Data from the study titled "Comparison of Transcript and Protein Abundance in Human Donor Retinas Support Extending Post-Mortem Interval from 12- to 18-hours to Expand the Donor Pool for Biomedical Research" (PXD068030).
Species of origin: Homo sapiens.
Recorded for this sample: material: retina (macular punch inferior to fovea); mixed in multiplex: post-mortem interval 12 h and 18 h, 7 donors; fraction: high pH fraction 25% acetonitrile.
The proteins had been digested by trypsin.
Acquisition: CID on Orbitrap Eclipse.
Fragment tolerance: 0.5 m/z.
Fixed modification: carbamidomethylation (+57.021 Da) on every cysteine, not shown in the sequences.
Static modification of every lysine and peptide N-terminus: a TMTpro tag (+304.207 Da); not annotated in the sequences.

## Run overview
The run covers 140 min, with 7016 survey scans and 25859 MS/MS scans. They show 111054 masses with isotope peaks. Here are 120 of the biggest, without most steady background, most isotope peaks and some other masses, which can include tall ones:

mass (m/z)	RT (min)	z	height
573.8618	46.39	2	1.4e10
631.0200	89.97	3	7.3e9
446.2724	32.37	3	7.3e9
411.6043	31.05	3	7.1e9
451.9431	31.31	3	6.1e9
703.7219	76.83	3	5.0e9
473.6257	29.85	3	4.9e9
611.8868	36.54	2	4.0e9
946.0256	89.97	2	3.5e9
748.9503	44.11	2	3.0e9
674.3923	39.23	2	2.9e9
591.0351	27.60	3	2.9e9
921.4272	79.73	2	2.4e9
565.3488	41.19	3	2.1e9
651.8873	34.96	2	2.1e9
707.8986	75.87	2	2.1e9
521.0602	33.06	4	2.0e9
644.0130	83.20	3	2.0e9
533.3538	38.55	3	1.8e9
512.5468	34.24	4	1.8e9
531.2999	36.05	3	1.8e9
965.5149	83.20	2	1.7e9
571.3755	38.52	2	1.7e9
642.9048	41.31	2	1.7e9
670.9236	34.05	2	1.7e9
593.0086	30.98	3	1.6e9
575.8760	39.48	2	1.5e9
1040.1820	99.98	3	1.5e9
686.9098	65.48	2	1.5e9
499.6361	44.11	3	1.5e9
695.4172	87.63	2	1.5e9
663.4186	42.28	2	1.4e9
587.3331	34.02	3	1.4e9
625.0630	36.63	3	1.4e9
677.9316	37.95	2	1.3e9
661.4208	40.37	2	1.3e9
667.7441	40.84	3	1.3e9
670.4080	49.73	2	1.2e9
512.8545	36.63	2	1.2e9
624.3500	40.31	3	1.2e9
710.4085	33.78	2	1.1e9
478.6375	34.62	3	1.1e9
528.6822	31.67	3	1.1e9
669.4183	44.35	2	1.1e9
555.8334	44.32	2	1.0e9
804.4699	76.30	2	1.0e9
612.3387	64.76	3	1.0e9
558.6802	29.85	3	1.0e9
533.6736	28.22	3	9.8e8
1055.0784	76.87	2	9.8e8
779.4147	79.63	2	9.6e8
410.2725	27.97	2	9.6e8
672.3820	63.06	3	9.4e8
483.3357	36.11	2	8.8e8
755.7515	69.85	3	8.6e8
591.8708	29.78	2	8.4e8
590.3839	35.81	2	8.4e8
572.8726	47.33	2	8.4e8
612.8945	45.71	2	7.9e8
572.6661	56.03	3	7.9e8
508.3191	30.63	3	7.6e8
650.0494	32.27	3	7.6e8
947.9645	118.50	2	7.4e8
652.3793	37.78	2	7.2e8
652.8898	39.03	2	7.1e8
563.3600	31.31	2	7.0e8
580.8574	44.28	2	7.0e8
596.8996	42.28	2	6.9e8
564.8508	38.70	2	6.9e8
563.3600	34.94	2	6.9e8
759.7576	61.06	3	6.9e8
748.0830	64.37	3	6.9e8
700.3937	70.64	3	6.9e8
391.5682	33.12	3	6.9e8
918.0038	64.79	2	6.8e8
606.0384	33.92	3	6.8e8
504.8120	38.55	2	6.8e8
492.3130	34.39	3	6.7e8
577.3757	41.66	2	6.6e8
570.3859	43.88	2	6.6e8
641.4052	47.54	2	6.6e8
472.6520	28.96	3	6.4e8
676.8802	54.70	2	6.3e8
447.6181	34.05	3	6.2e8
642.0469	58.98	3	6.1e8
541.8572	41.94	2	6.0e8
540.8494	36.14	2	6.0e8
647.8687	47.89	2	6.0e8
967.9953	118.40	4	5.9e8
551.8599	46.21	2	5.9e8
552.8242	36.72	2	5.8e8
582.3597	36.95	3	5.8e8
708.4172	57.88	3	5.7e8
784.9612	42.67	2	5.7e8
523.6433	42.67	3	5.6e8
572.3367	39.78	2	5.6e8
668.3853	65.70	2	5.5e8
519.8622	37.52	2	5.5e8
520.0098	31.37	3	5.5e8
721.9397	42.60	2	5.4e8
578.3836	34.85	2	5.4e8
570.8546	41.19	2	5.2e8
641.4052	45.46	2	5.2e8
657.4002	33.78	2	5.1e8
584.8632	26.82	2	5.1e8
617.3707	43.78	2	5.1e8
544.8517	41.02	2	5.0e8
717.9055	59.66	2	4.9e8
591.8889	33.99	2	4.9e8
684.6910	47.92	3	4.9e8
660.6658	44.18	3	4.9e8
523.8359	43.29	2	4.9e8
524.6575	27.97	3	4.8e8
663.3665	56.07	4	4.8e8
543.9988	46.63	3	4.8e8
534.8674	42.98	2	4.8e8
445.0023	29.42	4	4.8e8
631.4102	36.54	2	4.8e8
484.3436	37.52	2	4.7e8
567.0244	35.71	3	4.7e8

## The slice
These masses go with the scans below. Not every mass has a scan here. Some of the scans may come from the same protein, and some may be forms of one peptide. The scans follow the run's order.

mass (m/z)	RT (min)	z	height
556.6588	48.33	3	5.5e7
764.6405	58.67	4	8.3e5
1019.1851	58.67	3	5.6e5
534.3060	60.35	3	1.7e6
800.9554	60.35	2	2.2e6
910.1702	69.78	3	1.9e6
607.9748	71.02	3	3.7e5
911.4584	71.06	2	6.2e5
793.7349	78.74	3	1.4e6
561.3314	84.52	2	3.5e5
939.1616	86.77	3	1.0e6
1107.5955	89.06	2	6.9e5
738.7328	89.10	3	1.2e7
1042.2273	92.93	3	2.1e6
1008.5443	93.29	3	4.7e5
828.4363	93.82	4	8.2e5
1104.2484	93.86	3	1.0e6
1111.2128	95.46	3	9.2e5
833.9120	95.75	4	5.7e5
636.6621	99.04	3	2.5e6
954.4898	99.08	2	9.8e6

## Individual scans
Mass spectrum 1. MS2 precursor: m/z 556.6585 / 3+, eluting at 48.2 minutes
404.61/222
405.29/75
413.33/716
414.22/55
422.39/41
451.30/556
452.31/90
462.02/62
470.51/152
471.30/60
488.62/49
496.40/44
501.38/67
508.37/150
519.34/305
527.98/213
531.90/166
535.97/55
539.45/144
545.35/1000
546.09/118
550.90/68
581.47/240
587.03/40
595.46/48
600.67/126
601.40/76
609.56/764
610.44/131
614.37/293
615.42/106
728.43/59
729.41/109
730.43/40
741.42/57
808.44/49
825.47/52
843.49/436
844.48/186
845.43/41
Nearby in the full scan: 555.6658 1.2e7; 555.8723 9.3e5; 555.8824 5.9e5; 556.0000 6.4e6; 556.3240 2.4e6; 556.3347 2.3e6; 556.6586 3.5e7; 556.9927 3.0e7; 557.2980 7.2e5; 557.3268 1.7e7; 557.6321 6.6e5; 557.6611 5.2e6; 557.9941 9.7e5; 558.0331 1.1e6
Best candidate: PVIDNPNYK
Confidence in the match: 0.99
Annotated peaks:
609.56 b8(2+)
413.33 y4(2+)
451.30 y1
843.49 b5
614.37 y2 or b3
527.98 b7(2+) or y6(2+)
844.48 b5+i
729.41 b4
452.31 y1+i
501.38 b2
728.43 y3
808.44 y4-17
422.39 b5(2+)
730.43 b4+i

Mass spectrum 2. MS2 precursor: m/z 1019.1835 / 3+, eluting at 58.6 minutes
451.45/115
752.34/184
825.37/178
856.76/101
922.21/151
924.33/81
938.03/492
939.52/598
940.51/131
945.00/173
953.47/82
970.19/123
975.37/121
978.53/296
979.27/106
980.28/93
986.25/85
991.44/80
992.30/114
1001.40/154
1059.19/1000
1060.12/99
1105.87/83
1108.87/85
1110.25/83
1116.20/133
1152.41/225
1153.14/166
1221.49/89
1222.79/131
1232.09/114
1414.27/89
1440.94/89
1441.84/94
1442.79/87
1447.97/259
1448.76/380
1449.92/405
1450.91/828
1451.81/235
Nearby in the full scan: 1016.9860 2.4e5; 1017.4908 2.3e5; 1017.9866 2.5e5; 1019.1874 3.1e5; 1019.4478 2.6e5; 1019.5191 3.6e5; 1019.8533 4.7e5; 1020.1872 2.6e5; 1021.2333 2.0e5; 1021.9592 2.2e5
Best candidate: CESAPGCGVWQRPVIDNPNYK
Confidence in the match: 0.90
Annotated peaks:
1059.19 b16(2+)
939.52 y5
1152.41 y17(2+)
752.34 b4
825.37 y4
945.00 b14(2+)
1001.40 b15(2+)
1116.20 b17(2+)
940.51 y5+i
1222.79 y19-18(2+) or b9
451.45 y1
1232.09 y19(2+)
1221.49 b19(2+)

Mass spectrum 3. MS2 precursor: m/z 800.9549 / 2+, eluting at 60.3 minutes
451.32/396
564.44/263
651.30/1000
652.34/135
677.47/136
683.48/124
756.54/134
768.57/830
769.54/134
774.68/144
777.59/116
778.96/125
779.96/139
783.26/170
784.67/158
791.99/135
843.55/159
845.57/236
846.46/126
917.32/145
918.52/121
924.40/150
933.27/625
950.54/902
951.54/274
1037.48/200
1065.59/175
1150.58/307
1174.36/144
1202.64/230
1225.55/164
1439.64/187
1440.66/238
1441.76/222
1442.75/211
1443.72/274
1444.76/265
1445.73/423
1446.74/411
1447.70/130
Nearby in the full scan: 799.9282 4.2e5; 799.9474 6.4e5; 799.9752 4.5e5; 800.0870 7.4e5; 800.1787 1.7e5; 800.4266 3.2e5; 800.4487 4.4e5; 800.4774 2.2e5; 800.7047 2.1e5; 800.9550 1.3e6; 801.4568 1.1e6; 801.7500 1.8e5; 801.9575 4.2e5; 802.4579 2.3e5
Best candidate: ACN(deam)CLLLK
Confidence in the match: 0.99
Annotated peaks:
651.30 b3
950.54 y5
451.32 y1
1150.58 b7
951.54 y5+i
564.44 y2
1037.48 b6
1065.59 y6
1225.55 y7
924.40 b5
677.47 y3
652.34 b3+i
791.99 precursor-18(2+)

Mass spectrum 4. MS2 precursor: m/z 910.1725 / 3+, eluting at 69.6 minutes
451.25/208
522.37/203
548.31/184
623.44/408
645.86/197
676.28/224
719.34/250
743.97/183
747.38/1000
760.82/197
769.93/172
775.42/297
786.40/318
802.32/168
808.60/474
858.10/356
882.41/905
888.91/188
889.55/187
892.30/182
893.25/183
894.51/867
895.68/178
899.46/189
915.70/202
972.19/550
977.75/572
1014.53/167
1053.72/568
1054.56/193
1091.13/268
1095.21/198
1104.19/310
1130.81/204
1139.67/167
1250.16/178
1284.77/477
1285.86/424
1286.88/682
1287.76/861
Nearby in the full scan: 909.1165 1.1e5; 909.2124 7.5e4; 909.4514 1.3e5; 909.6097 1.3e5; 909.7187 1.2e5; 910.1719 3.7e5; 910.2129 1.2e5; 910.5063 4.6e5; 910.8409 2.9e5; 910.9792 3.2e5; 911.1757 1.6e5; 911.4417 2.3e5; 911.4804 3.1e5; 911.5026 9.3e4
Best candidate: EILDSRGNPTVEVDLYTAK
Confidence in the match: 0.99
Annotated peaks:
1286.88 b9
977.75 y15(2+)
1053.72 b16(2+)
972.19 b15(2+)
808.60 b12(2+)
623.44 y3
858.10 b13(2+)
786.40 y4
1104.19 b17(2+)
775.42 b4
451.25 y1
1130.81 b18-18(2+)
522.37 y2
915.70 b14(2+)
1095.21 b17-18(2+)
899.46 y5
743.97 b11(2+)
1014.53 y6

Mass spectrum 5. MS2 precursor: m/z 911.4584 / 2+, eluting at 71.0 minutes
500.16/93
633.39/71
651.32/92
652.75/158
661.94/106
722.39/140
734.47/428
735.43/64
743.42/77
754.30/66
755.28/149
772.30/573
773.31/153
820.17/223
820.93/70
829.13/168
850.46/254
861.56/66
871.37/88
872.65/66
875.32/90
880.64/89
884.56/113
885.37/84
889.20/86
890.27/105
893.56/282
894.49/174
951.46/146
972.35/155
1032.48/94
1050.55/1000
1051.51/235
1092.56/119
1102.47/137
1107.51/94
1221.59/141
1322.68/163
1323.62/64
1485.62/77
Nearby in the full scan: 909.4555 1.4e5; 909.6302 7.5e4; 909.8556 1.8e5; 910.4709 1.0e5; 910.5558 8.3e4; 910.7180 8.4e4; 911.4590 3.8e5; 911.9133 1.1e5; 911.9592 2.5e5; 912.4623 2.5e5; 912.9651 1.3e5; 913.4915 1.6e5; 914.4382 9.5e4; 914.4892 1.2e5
Best candidate: QFAAQTVGNTYGNF
Confidence in the match: 0.99
Annotated peaks:
1050.55 b7
772.30 y7
850.46 b5
1051.51 b7+i
1322.68 b10
972.35 y9
773.31 y7+i
755.28 y7-17
951.46 b6
1221.59 b9
722.39 b4
1032.48 b7-18
1107.51 b8
500.16 y4
651.32 b3
871.37 y8
1485.62 b11
633.39 b3-18
754.30 y7-18
1323.62 b10+i

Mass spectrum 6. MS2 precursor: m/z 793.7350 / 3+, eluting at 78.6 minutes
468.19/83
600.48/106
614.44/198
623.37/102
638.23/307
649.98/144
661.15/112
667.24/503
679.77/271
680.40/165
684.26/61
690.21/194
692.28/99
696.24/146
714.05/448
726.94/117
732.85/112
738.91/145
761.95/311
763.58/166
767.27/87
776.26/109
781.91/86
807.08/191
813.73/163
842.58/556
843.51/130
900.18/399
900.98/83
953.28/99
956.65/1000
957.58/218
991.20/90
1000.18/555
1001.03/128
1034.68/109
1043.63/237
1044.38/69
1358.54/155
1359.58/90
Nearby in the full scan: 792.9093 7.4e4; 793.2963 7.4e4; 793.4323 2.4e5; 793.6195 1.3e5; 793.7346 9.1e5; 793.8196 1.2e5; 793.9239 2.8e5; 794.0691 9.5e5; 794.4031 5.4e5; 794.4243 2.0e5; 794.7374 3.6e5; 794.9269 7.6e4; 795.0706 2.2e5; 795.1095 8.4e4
Best candidate: AVTLHDQGTAQWADLSSQF
Confidence in the match: 0.99
Annotated peaks:
956.65 b15(2+)
842.58 b13(2+)
1000.18 b16(2+)
714.05 b11(2+)
900.18 b14(2+)
1043.63 b17(2+)
614.44 b9(2+)
807.08 b12(2+)
696.24 y6
649.98 b10(2+)
1034.68 b17-18(2+)
953.28 y17(2+) or y8
991.20 b16-18(2+)
767.27 y7
468.19 y4

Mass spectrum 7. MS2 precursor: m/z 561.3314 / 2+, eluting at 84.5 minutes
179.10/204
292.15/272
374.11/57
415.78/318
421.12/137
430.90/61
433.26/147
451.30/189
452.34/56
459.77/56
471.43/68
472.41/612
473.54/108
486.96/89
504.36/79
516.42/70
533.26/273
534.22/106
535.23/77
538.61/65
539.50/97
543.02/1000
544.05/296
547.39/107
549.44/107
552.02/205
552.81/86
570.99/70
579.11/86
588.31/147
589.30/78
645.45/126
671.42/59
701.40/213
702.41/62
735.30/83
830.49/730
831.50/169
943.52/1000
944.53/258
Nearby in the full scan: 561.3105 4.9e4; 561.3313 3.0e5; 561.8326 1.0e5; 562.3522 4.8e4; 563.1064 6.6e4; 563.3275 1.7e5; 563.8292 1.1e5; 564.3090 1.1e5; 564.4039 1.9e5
Best candidate: ALVLELC
Confidence in the match: 0.95
Annotated peaks:
943.52 b6
830.49 b5
292.15 y2
944.53 b6+i
701.40 b4
179.10 y1
831.50 b5+i
588.31 b3
421.12 y3
534.22 y4
471.43 b2-18
702.41 b4+i

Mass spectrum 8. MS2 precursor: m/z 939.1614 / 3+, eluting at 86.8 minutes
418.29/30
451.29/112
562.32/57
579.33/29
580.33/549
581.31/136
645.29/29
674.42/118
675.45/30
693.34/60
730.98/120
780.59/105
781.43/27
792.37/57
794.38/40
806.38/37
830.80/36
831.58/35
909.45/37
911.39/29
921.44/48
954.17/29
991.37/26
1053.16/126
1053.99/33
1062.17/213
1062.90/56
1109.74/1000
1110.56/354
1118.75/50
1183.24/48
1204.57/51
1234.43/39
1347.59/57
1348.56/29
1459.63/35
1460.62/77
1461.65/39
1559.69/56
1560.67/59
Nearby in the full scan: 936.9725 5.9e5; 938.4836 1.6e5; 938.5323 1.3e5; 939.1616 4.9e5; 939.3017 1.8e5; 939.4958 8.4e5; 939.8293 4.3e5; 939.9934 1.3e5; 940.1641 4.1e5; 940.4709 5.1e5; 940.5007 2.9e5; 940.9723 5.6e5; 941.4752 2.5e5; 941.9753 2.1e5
Best candidate: IGLGCGEGGEIIVTDMDTIEK
Confidence in the match: 0.99
Annotated peaks:
1109.74 b19-18(2+)
580.33 y2
1062.17 b18(2+)
581.31 y2+i
1053.16 b18-18(2+)
730.98 b12(2+)
674.42 b11(2+)
451.29 y1
780.59 b13(2+)
1460.62 b12
693.34 y3
1560.67 b13+i
1347.59 b11
562.32 y2-18
1559.69 b13
1118.75 b19(2+)
1183.24 b20(2+)
794.38 y4
1234.43 b10
1461.65 b12+i
909.45 y5
830.80 b14(2+)
418.29 b1
1348.56 b11+i
645.29 b4
954.17 b16(2+)
991.37 b7

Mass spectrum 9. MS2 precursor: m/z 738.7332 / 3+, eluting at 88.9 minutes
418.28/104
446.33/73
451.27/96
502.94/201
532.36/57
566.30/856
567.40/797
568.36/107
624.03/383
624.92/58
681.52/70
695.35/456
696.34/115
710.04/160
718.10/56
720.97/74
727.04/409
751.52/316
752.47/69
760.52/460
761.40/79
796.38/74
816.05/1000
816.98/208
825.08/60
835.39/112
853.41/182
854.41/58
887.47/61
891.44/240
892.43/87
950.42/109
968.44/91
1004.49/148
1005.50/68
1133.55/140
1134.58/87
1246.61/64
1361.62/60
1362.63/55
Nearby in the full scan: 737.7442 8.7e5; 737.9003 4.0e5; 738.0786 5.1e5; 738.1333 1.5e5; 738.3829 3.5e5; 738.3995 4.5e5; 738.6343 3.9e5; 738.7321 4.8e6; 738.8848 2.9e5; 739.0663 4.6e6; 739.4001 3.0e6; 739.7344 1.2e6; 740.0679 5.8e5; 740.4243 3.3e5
Best candidate: LDNLMLELDGTEN(deam)K
Confidence in the match: 0.99
Annotated peaks:
816.05 b12-18(2+)
566.30 y2
760.52 b11(2+)
695.35 y3
624.03 b8(2+)
751.52 b11-18(2+)
891.44 b5
502.94 b6(2+)
853.41 y5
710.04 b10(2+)
1004.49 b6
1133.55 b7
696.34 y3+i
835.39 y5-18
950.42 y6-18
418.28 b1
451.27 y1
968.44 y6
1134.58 b7+i
892.43 b5+i
796.38 y4
446.33 b5(2+)
681.52 b9(2+)
1005.50 b6+i
1246.61 b8
825.08 b12(2+)
1361.62 b9
854.41 y5+i
532.36 y7-18(2+)
1362.63 b9+i

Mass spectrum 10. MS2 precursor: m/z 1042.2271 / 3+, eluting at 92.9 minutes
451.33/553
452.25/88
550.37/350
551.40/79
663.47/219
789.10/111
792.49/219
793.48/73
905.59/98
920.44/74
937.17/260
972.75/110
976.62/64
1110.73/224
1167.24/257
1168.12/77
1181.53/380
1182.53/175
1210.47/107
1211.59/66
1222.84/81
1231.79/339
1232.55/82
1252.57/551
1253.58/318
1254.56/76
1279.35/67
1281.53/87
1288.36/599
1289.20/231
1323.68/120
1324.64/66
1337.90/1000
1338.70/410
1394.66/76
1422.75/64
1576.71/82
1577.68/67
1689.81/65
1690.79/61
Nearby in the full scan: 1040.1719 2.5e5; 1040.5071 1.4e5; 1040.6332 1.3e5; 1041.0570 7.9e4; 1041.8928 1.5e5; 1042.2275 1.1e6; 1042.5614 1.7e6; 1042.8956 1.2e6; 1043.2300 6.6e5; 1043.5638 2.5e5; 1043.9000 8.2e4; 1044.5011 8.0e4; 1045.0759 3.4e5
Best candidate: TNVGDEGGFAPNILENSEALELVK
Confidence in the match: 0.99
Annotated peaks:
1337.90 b23(2+)
1288.36 b22(2+)
451.33 y1
1252.57 b10
1181.53 b9
550.37 y2
1231.79 b21(2+)
1253.58 b10+i
937.17 y14(2+)
1167.24 b20(2+)
1110.73 b19(2+)
792.49 y4
663.47 y3
1182.53 b9+i
789.10 b13(2+)
972.75 y15(2+)
905.59 y5
452.25 y1+i
1576.71 b13
1222.84 b21-18(2+)
551.40 y2+i
920.44 b6
793.48 y4+i
1279.35 b22-18(2+)
1577.68 b13+i
1689.81 b14
976.62 y6
1690.79 b14+i

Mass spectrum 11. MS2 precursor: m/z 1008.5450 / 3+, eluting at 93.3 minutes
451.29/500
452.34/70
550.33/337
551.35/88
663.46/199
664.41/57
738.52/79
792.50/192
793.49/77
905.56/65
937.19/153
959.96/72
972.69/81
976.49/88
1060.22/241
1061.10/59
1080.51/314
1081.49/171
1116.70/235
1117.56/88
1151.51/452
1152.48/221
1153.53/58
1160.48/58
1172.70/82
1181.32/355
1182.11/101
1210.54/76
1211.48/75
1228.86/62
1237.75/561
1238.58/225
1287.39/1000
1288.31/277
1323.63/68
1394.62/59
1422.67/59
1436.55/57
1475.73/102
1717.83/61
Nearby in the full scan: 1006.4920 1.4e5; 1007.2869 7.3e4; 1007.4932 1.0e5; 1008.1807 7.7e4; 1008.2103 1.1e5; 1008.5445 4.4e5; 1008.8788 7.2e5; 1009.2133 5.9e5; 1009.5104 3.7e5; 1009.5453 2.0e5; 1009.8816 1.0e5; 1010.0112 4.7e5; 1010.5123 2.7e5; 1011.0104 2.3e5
Against scan 10, the neutral mass is about 101.05 Da lighter. Recurring here: that scan's y1, y2, y3, y4, y5, y6, y14(2+) and y15(2+). Shifted by that mass, divided by the ion's charge: scan 10's b9 to 1080.51 (b8 here), b10 to 1151.51 (b9 here), b13 to 1475.73 (b12 here), b13(2+) to 738.52 (b12(2+) here), b19(2+) to 1060.22 (b18(2+) here).
Best candidate: NVGDEGGFAPNILENSEALELVK
Confidence in the match: 0.90
Annotated peaks:
1287.39 b22(2+)
1237.75 b21(2+)
451.29 y1
1151.51 b9
1181.32 b20(2+)
550.33 y2
1080.51 b8
1060.22 b18(2+)
1116.70 b19(2+)
1152.48 b9+i
663.46 y3
792.50 y4
1081.49 b8+i
937.19 y14(2+)
1475.73 b12
551.35 y2+i
976.49 y6
972.69 y15(2+)
738.52 b12(2+)
793.49 y4+i
959.96 b16(2+)
452.34 y1+i
905.56 y5
1717.83 b14
664.41 y3+i

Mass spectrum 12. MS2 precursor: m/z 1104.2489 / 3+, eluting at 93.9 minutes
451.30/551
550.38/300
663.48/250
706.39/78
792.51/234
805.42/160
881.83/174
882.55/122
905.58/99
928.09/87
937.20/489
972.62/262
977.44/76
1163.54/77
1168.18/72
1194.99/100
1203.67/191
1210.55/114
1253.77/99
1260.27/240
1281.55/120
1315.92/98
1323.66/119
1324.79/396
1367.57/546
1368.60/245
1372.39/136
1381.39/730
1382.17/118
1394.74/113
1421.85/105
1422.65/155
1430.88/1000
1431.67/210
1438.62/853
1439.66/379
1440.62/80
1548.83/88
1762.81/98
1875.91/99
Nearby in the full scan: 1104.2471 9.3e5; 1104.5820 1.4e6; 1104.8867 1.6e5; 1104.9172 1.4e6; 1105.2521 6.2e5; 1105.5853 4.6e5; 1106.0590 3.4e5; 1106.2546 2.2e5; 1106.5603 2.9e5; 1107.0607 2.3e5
Compared with scan 10, this peptide measures about 186.07 Da heavier. Recurring here: that scan's y1, y2, y3, y4, y5, y14(2+) and y15(2+). Shifted by that mass, divided by the ion's charge: scan 10's b9 to 1367.57 (b11 here), b10 to 1438.62 (b12 here), b13 to 1762.81 (b15 here), b13(2+) to 881.83 (b15(2+) here), b14 to 1875.91 (b16 here).
Best candidate: DATNVGDEGGFAPNILENSEALELVK
Confidence in the match: 0.99
Annotated peaks:
1430.88 b25(2+)
1438.62 b12
1381.39 b24(2+)
451.30 y1
1367.57 b11
937.20 y14(2+)
1324.79 b23(2+)
1439.66 b12+i
550.38 y2
972.62 y15(2+)
663.48 y3
1368.60 b11+i
1260.27 b22(2+)
792.51 y4
1203.67 b21(2+)
881.83 b15(2+)
805.42 b5
1372.39 b24-18(2+)
1421.85 b25-18(2+)
1253.77 y21(2+)
905.58 y5
1875.91 b16
1315.92 b23-18(2+)
1762.81 b15
1548.83 y11
928.09 y14-18(2+)
706.39 b4
1163.54 b9
977.44 b7

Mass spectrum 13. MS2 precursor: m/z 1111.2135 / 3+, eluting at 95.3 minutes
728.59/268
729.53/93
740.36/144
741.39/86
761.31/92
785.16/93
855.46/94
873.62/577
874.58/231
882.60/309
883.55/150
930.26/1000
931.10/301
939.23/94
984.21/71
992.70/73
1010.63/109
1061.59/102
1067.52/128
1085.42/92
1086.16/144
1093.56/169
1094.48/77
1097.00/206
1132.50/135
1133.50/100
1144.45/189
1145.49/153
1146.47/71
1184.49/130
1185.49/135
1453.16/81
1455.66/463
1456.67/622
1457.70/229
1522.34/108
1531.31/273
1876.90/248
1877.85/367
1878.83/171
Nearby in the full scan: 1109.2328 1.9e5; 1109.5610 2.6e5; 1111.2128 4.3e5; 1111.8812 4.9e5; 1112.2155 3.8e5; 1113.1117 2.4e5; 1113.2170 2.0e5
Best candidate: VEEVNWASWEQTLPTLCEDPSGAGVPR
Confidence in the match: 0.90
Annotated peaks:
930.26 b13-18(2+)
1455.66 y14
882.60 b12(2+)
728.59 y14(2+)
1876.90 b13
1144.45 y11
1145.49 y11+i
740.36 y8
1132.50 b7
1061.59 b6
1133.50 b7+i
939.23 b13(2+)
855.46 y9
785.16 y15(2+)
761.31 b4
741.39 y8+i
1453.16 b23(2+)

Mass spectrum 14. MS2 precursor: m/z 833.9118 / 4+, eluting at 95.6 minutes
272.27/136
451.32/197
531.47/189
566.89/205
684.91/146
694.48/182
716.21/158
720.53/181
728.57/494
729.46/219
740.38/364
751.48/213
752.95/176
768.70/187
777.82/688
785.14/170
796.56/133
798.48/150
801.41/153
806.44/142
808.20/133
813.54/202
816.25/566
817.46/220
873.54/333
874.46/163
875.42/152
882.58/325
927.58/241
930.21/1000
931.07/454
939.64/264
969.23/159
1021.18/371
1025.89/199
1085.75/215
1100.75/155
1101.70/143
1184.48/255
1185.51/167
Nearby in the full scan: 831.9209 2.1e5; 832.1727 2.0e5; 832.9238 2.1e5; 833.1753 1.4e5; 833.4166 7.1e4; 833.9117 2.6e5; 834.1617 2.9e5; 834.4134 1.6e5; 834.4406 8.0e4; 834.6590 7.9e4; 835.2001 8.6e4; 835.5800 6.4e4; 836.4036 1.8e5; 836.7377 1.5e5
Best candidate: VEEVNWASWEQTLPTLCEDPSGAGVPR selected as M+1
Confidence in the match: 0.60
Annotated peaks:
930.21 b13-18(2+)
728.57 y14(2+)
740.38 y8
882.58 b12(2+)
1085.75 b16-18(2+)
531.47 b6(2+)
785.14 y15(2+)
1100.75 y20(2+)
272.27 y2

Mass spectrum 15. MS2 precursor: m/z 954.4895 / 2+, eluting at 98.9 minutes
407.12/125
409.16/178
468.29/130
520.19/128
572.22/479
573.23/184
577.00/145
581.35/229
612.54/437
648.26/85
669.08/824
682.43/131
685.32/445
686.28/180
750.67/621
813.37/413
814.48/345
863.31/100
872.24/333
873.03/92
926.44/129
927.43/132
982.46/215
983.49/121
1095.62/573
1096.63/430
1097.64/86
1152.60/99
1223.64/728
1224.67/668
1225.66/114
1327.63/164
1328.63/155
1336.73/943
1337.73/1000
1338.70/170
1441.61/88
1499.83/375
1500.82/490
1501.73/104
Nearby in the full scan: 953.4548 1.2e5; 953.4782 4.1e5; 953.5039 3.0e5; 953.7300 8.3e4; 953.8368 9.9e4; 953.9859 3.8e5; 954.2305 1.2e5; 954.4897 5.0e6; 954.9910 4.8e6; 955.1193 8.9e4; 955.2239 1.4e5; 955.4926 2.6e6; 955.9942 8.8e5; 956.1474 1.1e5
Best candidate: YITGDQLGALYQDF
Confidence in the match: 0.99
Annotated peaks:
1336.73 b10
1223.64 b9
1224.67 b9+i
1095.62 b7
572.22 y4
685.32 y5
1096.63 b7+i
813.37 y7
1499.83 b11
581.35 b2
982.46 b6
573.23 y4+i
686.28 y5+i
409.16 y3
1327.63 y12
1328.63 y12+i
682.43 b3
468.29 b1
926.44 y8
983.49 b6+i
1152.60 b8

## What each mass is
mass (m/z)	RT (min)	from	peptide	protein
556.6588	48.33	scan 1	PVIDNPNYK	CANX
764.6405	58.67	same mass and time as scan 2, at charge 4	CESAPGCGVWQRPVIDNPNYK	CANX
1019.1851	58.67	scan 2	CESAPGCGVWQRPVIDNPNYK	CANX
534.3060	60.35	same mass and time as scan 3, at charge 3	ACN(deam)CLLLK	ENO2 (or a close relative)
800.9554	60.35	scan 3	ACN(deam)CLLLK	ENO2 (or a close relative)
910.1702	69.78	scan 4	EILDSRGNPTVEVDLYTAK	ENO2
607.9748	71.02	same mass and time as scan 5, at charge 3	QFAAQTVGNTYGNF	UBXN4
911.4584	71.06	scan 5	QFAAQTVGNTYGNF	UBXN4
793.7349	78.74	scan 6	AVTLHDQGTAQWADLSSQF	UBA1
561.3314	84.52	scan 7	ALVLELC	UBA1
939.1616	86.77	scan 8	IGLGCGEGGEIIVTDMDTIEK	UBA1
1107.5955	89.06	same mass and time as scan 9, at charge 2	LDNLMLELDGTEN(deam)K	ENO2
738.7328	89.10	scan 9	LDNLMLELDGTEN(deam)K	ENO2
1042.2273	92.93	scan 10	TNVGDEGGFAPNILENSEALELVK	ENO2
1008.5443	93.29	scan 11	NVGDEGGFAPNILENSEALELVK	ENO2
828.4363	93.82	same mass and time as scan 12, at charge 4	DATNVGDEGGFAPNILENSEALELVK	ENO2
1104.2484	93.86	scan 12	DATNVGDEGGFAPNILENSEALELVK	ENO2
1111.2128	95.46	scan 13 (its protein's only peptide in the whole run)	VEEVNWASWEQTLPTLCEDPSGAGVPR	TRPV2 (rests on one peptide)
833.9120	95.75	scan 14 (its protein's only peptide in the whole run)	VEEVNWASWEQTLPTLCEDPSGAGVPR selected as M+1 (uncertain)	TRPV2, if the peptide is right (rests on one peptide)
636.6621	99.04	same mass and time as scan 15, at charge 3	YITGDQLGALYQDF	ENO2
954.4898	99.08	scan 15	YITGDQLGALYQDF	ENO2

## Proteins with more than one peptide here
- Scans 1 and 2: 2 peptides of Calnexin (CANX, P27824). These scans cover residues 360-380 of its 592 residues.
- Scans 3, 4, 9, 10, 11, 12 and 15: 7 peptides of Gamma-enolase (ENO2, P09104). These scans cover residues 10-28, 90-103, 203-228, 270-283 and 336-343 of its 434 residues. 1 of the peptides could also come from a close relative.
- Scans 6, 7 and 8: 3 peptides of Ubiquitin-like modifier-activating enzyme 1 (UBA1, P22314). These scans cover residues 98-116, 490-510 and 1033-1039 of its 1058 residues.